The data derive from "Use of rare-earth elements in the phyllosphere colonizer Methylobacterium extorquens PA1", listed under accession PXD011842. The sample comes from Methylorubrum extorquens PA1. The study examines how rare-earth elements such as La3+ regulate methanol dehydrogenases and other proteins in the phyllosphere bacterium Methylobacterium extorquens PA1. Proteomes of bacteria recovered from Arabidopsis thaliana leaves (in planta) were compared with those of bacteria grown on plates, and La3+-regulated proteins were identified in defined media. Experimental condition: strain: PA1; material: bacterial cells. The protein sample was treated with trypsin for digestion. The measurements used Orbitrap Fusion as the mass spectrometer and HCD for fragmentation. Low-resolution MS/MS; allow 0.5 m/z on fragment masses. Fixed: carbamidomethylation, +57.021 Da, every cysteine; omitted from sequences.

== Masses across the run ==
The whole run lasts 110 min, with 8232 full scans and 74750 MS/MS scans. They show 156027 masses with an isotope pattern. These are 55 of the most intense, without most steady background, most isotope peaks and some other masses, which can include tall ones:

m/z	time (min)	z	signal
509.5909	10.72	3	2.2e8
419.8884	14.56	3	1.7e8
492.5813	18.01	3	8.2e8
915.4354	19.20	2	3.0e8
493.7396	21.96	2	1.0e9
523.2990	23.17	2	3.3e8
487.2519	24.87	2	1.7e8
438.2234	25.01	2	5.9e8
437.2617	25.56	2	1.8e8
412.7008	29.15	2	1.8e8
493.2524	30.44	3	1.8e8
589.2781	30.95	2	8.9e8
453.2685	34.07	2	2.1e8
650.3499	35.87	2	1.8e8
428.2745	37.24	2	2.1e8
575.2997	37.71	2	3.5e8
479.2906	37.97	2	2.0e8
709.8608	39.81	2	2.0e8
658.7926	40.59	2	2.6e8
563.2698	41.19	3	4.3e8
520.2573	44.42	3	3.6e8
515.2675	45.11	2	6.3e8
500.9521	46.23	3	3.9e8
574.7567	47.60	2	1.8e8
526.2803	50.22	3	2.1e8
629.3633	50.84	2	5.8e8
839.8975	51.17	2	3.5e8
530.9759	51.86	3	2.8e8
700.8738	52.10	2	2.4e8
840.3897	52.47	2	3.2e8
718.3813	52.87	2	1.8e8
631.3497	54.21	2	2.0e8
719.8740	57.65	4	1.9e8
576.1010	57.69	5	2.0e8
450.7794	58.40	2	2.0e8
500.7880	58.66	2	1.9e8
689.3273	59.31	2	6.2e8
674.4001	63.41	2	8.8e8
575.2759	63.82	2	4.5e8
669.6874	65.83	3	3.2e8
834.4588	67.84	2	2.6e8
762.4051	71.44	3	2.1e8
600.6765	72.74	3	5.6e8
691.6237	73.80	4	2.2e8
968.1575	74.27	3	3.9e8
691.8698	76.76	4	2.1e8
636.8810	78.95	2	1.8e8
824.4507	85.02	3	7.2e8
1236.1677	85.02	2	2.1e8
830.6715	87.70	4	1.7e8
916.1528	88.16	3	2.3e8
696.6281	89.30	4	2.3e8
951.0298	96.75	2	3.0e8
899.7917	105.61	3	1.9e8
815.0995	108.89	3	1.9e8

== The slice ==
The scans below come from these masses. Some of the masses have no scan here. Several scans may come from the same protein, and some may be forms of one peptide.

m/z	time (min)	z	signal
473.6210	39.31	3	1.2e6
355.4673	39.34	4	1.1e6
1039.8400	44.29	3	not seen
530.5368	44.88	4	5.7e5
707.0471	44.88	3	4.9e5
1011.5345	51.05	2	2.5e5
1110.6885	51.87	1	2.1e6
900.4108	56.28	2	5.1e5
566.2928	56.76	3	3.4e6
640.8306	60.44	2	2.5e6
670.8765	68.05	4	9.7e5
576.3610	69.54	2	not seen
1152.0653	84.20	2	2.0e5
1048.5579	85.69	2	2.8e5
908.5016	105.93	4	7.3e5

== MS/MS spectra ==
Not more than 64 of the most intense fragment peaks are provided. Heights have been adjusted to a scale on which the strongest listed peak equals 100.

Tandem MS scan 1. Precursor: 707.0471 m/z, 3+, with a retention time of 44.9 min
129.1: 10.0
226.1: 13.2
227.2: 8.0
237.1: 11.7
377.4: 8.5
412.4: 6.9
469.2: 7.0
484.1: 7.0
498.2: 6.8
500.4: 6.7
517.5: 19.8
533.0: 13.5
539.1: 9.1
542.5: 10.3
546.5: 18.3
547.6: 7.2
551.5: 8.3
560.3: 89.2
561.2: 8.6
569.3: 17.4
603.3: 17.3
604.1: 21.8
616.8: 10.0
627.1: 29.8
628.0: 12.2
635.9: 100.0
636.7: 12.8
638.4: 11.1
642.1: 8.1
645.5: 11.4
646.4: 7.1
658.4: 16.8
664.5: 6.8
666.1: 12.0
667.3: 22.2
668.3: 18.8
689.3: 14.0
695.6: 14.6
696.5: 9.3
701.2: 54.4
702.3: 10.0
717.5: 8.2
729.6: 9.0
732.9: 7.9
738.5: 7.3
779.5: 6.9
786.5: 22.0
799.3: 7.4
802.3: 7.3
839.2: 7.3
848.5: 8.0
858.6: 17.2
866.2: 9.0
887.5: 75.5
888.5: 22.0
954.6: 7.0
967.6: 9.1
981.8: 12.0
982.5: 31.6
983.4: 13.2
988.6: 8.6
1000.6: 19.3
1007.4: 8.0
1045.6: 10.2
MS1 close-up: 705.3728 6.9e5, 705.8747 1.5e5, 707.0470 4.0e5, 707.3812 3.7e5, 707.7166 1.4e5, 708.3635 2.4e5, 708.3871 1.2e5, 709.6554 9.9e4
Peptide call: RLAEVVGQEHLTGPDGALTR
Certainty: very strong, 99%
Fragment matches: 129.1 a1 | 500.4 y5-NH3 | 517.5 y5 | 551.5 b10-H2O++ or b5-H2O | 560.3 b10++ | 569.3 b5 or y11++ | 616.8 b11++ | 658.4 b12-H2O++ | 667.3 b12++ | 701.2 p-H2O+++ | 729.6 y7 | 786.5 y8 | 802.3 b15++ | 866.2 b17++ | 887.5 y9 | 888.5 y9 iso1 | 954.6 a9 | 982.5 b9 or y19++ | 1000.6 y10

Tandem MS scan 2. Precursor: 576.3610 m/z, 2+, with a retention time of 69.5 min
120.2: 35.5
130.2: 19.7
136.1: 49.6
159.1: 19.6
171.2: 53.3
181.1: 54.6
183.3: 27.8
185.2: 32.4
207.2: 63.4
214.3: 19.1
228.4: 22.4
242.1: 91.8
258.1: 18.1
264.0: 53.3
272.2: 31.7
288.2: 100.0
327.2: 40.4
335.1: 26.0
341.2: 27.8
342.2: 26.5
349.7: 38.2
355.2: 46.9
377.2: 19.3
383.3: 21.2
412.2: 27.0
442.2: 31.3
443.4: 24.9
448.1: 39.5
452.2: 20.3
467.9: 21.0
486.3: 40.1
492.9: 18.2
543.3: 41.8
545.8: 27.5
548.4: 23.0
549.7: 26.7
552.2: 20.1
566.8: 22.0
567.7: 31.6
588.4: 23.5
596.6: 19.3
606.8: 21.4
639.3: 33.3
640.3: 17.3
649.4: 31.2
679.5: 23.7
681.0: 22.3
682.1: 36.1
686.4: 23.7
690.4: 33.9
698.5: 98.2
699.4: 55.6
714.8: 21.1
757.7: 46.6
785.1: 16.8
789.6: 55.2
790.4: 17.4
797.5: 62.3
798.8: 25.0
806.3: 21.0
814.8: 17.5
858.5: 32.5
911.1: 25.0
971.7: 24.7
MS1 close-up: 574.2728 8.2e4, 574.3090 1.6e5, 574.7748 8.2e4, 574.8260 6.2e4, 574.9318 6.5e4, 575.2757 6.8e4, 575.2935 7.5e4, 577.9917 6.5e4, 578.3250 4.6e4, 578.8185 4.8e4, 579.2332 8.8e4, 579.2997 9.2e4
Peptide call: LGAIVPDVIVR
Certainty: moderate, 75%
Lower-ranked matches: something unlisted [very weak, 25%]
Fragment matches: 171.2 b2 | 214.3 a3 | 242.1 b3 | 327.2 a4 | 349.7 y6++ | 355.2 b4 | 486.3 y4 | 567.7 p-H2O++ | 698.5 y6 | 699.4 y6 iso1 | 797.5 y7

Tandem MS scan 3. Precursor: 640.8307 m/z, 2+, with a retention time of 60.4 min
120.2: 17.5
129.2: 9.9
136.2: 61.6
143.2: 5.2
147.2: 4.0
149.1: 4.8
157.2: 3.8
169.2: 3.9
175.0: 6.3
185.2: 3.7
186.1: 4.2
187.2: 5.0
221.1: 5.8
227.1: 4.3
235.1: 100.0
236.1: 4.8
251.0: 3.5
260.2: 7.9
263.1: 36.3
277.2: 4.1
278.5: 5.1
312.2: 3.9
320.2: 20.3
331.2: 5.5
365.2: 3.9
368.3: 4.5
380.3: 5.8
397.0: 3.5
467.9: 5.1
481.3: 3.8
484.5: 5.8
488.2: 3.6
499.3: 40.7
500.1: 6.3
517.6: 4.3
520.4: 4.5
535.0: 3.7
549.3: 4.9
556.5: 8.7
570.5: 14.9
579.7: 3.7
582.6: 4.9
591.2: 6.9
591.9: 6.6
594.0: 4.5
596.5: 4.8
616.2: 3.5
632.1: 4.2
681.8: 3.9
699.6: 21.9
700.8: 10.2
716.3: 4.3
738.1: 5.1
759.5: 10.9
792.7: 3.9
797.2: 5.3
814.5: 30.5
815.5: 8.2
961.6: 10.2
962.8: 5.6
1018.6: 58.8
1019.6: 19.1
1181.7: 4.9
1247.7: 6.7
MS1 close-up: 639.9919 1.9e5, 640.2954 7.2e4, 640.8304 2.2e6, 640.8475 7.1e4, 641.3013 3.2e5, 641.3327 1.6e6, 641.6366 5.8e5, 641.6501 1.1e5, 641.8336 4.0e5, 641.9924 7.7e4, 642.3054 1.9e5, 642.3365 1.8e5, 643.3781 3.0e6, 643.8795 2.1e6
Peptide call: VYGFDEAPAALK
Certainty: very strong, 99%
Fragment matches: 120.2 Imm-F | 129.2 y1-H2O | 136.2 Imm-Y | 147.2 y1 | 235.1 a2 | 260.2 y2 | 263.1 b2 | 320.2 b3 | 331.2 y3 | 499.3 y5 | 570.5 y6 | 699.6 y7 | 700.8 y7 iso1 | 814.5 y8 | 815.5 y8 iso1 | 961.6 y9 | 962.8 y9 iso1 | 1018.6 y10 | 1019.6 y10 iso1 | 1181.7 y11

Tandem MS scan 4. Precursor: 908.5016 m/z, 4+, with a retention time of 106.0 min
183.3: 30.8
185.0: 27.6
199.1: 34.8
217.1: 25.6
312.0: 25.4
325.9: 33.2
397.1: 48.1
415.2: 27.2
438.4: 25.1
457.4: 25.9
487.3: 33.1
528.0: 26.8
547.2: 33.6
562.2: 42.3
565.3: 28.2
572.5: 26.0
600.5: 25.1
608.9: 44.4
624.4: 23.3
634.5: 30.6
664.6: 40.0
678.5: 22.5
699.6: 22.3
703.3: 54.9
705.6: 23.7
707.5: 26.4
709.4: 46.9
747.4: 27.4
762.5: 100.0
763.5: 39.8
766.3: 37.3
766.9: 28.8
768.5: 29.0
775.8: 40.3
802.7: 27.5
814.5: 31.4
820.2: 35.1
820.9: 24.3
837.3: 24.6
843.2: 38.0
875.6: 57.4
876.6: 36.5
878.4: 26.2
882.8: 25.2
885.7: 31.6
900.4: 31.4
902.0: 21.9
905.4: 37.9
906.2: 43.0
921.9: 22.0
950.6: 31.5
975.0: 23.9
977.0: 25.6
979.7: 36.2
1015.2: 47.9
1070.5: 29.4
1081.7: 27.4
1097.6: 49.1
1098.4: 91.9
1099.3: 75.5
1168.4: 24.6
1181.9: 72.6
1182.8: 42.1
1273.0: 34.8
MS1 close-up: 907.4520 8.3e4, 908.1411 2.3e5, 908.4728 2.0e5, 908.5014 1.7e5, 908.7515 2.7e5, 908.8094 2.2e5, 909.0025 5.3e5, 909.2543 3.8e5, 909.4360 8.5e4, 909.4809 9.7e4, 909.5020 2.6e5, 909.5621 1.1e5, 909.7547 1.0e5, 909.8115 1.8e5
Peptide call: SIASTRPGGHIGLIGLLAQGEAFDPLAILGASCIVR
Certainty: strong, 90%
Fragment matches: 438.4 y8++ | 547.2 y4 | 572.5 b18+++ | 624.4 b13++ | 634.5 y5 | 705.6 y6 | 709.4 b15++ | 762.5 y7 | 763.5 y7 iso1 | 766.3 b16++ or y14++ | 875.6 y8 | 876.6 y8 iso1 | 921.9 b19++ | 950.6 b20++ | 1015.2 b21++ | 1181.9 b24++

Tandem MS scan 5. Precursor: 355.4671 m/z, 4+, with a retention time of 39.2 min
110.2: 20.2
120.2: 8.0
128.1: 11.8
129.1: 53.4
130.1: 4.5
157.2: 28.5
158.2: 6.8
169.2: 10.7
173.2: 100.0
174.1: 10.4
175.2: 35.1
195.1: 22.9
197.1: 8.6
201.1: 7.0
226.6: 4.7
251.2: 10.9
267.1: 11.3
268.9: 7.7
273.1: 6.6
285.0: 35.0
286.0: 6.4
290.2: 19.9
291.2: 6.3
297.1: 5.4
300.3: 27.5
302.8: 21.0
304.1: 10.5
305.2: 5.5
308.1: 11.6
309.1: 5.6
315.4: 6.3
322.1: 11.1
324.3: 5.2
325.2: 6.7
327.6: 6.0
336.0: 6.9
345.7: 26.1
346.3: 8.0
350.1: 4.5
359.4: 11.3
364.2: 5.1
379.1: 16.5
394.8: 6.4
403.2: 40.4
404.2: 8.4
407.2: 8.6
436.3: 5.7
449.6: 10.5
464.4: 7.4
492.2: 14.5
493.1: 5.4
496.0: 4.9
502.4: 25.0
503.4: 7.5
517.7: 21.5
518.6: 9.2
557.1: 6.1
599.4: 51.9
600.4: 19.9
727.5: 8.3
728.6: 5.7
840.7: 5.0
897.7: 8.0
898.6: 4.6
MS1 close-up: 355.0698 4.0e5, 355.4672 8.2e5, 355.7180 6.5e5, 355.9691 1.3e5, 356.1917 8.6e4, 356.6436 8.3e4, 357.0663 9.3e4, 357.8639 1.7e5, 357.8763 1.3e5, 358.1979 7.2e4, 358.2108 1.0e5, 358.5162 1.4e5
Peptide call: SIALHGIKPVIDR
Certainty: very strong, 99%
Fragment matches: 110.2 Imm-H | 157.2 y1-H2O | 173.2 a2 | 175.2 y1 | 201.1 b2 | 290.2 y2 | 300.3 y5++ or y8+++ | 345.7 y9+++ | 364.2 y6++ | 403.2 y3 | 404.2 y3 iso1 | 407.2 y11+++ | 449.6 y8++ | 502.4 y4 | 503.4 y4 iso1 | 517.7 y9++ | 599.4 y5 | 600.4 y5 iso1 | 727.5 y6 | 840.7 y7 | 897.7 y8 | 898.6 y8 iso1

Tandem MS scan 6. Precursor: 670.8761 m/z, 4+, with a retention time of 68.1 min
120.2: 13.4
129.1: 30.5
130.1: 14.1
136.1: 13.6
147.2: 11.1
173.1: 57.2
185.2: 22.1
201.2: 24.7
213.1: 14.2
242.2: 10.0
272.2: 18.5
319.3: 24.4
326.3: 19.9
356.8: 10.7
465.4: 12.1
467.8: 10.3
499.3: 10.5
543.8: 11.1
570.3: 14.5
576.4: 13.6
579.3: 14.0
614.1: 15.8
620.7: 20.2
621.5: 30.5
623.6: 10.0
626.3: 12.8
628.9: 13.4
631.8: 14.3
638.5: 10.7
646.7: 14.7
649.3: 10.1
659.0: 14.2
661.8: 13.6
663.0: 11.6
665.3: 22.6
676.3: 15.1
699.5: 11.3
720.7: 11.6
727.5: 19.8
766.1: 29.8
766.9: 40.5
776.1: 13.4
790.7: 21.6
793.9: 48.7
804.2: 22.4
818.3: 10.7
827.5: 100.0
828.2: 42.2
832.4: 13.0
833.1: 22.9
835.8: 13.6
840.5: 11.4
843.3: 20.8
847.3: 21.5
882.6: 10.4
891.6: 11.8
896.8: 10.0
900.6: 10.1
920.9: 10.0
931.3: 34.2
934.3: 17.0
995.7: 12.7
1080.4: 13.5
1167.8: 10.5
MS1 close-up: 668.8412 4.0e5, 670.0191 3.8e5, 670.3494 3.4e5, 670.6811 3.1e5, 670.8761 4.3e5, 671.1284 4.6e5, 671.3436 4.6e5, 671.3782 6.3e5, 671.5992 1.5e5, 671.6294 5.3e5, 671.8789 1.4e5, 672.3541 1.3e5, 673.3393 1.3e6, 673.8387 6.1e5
Compared with scan 5, this peptide measures about 1261.64 Da heavier. Shared peaks include scan 5's b2. Moved by the same mass, divided by the ion's charge: scan 5's y8++ to 1080.4 (y20++ here), y11+++ to 827.5 (y23+++ here).
Peptide call: SIALHGIKPVIDRVYGFDEAPAALK
Certainty: very strong, 99%
Fragment matches: 120.2 Imm-F | 129.1 y1-H2O | 136.1 Imm-Y | 147.2 y1 | 173.1 a2 | 201.2 b2 | 242.2 y2-H2O | 272.2 b3 | 467.8 b13+++ | 499.3 y5 | 570.3 y6 | 579.3 b6 | 621.5 y17+++ | 699.5 y7 | 720.7 y20+++ | 827.5 y23+++ | 833.1 y15++ | 882.6 y16++ | 900.6 b9-NH3 | 931.3 y17++ | 934.3 b17++ | 1080.4 y20++

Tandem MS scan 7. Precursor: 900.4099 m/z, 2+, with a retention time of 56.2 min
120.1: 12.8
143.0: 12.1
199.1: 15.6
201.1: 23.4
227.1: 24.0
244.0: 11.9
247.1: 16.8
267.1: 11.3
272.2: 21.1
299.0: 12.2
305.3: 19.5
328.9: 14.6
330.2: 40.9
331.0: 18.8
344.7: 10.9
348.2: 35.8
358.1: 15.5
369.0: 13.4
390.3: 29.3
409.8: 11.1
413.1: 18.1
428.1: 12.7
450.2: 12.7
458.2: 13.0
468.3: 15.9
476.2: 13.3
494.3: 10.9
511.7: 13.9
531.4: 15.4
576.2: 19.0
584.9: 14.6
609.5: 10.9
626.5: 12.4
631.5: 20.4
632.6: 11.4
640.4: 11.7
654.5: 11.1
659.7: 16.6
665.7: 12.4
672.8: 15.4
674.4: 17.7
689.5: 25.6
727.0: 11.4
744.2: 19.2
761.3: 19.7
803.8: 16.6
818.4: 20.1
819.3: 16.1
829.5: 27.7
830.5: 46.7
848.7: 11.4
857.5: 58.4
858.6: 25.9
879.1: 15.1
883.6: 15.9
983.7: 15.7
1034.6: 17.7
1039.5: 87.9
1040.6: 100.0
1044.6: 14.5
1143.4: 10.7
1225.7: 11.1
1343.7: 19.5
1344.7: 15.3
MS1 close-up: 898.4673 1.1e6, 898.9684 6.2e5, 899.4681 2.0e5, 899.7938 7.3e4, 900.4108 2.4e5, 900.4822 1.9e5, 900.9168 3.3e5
Peptide call: AEEMDGQPLPLDEEAR
Certainty: strong, 90%
Fragment matches: 201.1 b2 | 330.2 b3 | 576.2 b5 | 761.3 b7 | 829.5 y7 | 1039.5 y9

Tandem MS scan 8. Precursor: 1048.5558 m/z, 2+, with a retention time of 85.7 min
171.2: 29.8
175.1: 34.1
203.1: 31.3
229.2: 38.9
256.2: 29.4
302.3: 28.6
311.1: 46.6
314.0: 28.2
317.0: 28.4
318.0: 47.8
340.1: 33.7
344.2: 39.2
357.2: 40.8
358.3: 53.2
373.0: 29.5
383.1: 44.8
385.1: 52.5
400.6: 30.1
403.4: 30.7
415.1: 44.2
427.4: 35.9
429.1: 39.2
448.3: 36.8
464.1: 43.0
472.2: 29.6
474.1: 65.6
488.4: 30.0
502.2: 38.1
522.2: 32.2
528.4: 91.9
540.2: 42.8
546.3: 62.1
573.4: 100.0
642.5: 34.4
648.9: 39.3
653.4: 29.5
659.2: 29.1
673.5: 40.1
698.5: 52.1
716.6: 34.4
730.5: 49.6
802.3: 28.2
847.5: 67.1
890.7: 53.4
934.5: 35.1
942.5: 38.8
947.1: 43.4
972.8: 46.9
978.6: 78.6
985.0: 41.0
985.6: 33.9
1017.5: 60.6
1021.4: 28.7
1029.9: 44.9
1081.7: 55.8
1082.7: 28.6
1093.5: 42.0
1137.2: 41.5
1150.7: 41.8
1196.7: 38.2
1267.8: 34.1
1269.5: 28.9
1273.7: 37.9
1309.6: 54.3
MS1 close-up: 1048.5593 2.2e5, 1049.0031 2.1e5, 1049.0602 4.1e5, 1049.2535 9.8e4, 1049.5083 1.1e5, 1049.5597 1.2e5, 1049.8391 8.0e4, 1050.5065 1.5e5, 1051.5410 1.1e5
Peptide call: MAVEDIGLADPQALVVANAAK
Certainty: very strong, 99%
Fragment matches: 175.1 a2 | 203.1 b2 | 302.3 b3 | 403.4 y4 | 546.3 b5 | 573.4 y6 | 659.2 b6 | 716.6 b7 | 1081.7 y11 | 1082.7 y11 iso1 | 1196.7 y12 | 1267.8 y13

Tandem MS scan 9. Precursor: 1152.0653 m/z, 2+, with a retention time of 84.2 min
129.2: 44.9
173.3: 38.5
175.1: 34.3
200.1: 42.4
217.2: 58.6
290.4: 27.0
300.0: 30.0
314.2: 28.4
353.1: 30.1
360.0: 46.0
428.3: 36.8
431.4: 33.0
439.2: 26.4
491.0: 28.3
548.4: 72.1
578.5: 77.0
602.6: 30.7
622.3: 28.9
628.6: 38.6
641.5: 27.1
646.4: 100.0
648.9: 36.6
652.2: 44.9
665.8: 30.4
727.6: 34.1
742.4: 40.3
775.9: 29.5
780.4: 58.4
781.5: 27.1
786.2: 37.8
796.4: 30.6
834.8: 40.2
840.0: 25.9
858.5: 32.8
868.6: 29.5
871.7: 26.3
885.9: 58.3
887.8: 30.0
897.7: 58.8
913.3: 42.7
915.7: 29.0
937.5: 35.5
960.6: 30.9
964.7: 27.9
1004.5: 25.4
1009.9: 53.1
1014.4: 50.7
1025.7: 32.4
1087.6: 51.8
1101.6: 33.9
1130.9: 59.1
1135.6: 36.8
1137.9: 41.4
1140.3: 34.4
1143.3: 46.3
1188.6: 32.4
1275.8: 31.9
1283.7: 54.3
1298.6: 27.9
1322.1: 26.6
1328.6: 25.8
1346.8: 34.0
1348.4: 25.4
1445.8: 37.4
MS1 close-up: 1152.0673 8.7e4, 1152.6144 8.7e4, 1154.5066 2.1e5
Peptide call: MIDAQSIVVASTATGYFGQESK
Certainty: very strong, 99%
Fragment matches: 129.2 y1-H2O | 217.2 a2 | 431.4 b4 | 548.4 y5 | 646.4 b6 | 742.4 b7-NH3 | 858.5 b8 or y7 | 1087.6 y10 | 1143.3 p-H2O++ | 1188.6 y11 | 1275.8 y12 | 1328.6 y13-H2O | 1346.8 y13 | 1445.8 y14 or b15

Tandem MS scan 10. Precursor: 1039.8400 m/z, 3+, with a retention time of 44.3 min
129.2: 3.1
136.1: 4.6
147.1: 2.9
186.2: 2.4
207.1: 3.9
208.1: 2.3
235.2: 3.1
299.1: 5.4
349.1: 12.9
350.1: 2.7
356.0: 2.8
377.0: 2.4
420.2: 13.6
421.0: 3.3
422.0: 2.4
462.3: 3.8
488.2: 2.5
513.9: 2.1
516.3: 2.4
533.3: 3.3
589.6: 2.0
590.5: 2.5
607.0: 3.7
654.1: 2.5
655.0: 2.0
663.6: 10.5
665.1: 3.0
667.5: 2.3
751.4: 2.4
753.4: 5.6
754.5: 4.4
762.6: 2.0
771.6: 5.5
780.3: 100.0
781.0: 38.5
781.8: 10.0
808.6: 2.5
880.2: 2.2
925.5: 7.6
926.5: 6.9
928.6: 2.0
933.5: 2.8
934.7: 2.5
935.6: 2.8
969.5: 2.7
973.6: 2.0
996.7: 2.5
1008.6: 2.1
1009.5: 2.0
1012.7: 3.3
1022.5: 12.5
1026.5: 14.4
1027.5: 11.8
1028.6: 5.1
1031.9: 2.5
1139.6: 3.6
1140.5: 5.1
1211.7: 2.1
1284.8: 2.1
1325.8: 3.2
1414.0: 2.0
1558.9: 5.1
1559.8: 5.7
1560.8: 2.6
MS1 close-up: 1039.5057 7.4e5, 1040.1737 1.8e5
Peptide call: unidentified

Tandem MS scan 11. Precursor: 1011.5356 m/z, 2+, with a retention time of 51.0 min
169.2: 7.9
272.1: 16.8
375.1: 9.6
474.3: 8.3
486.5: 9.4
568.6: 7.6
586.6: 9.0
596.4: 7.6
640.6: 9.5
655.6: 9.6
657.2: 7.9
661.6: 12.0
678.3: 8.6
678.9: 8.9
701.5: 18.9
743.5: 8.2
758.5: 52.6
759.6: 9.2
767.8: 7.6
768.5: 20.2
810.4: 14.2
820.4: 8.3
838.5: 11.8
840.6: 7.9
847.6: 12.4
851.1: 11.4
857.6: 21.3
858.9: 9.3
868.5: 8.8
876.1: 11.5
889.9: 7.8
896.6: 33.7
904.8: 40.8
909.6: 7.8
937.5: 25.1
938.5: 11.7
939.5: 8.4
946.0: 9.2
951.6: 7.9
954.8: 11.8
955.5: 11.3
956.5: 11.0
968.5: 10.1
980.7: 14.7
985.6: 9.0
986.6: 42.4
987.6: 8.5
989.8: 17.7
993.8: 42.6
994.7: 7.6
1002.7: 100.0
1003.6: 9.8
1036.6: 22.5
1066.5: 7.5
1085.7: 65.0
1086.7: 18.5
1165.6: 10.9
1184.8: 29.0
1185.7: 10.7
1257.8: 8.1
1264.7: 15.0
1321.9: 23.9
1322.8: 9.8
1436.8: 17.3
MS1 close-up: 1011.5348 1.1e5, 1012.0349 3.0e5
Peptide call: LTGGTGVDHVVEVGGTGTLPR
Certainty: very strong, 99%
Fragment matches: 272.1 y2 or b3 | 486.5 y4 | 568.6 b7-H2O | 586.6 b7 | 661.6 y13++ or b14++ | 701.5 b8 or y7 | 758.5 y8 | 759.6 y8 iso1 | 768.5 y15++ | 810.4 a9 | 820.4 b9-H2O | 838.5 b9 | 840.6 y9-NH3 | 847.6 y17++ | 857.6 y9 | 876.1 y18++ or b19++ | 904.8 y19++ | 909.6 a10 | 937.5 b10 | 938.5 b10 iso1 | 986.6 y10 | 987.6 y10 iso1 | 1002.7 p-H2O++ | 1036.6 b11 | 1085.7 y11 | 1086.7 y11 iso1 | 1165.6 b12 | 1184.8 y12 | 1185.7 y12 iso1 | 1264.7 b13 | 1321.9 y13 or b14 | 1436.8 y14

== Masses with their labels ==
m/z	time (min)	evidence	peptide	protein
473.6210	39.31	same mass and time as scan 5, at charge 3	SIALHGIKPVIDR	Alcohol dehydrogenase zinc-binding domain protein (B7KUR1)
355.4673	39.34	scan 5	SIALHGIKPVIDR	Alcohol dehydrogenase zinc-binding domain protein (B7KUR1)
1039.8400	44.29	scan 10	unknown	-
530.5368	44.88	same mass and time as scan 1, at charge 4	RLAEVVGQEHLTGPDGALTR	rarA
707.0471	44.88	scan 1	RLAEVVGQEHLTGPDGALTR	rarA
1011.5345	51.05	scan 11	LTGGTGVDHVVEVGGTGTLPR	Alcohol dehydrogenase zinc-binding domain protein (B7KUR1)
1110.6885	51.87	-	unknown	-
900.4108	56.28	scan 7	AEEMDGQPLPLDEEAR	rarA
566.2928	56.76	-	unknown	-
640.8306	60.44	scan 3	VYGFDEAPAALK	Alcohol dehydrogenase zinc-binding domain protein (B7KUR1)
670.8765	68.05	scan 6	SIALHGIKPVIDRVYGFDEAPAALK	Alcohol dehydrogenase zinc-binding domain protein (B7KUR1)
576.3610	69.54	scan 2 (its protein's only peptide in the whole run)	LGAIVPDVIVR (uncertain)	Competence CoiA family protein (A0AAX3WFA3), if the peptide is right (rests on one peptide)
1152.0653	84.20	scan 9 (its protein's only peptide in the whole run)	MIDAQSIVVASTATGYFGQESK	L-lactate permease (A0A1S1P384) (rests on one peptide)
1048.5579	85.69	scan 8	MAVEDIGLADPQALVVANAAK	rarA
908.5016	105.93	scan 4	SIASTRPGGHIGLIGLLAQGEAFDPLAILGASCIVR	Alcohol dehydrogenase zinc-binding domain protein (B7KUR1)

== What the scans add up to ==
- Scans 1, 7 and 8: 3 peptides of Replication-associated recombination protein A (rarA, A0A2N9AH29, Methylorubrum extorquens). These scans cover residues 31-50, 184-199 and 296-316 of its 442 residues.
- Scans 3, 4, 5, 6 and 11: 5 peptides of Alcohol dehydrogenase zinc-binding domain protein (Mchl_3470, B7KUR1, Methylorubrum extorquens). These scans cover residues 225-281 and 297-321 of its 337 residues.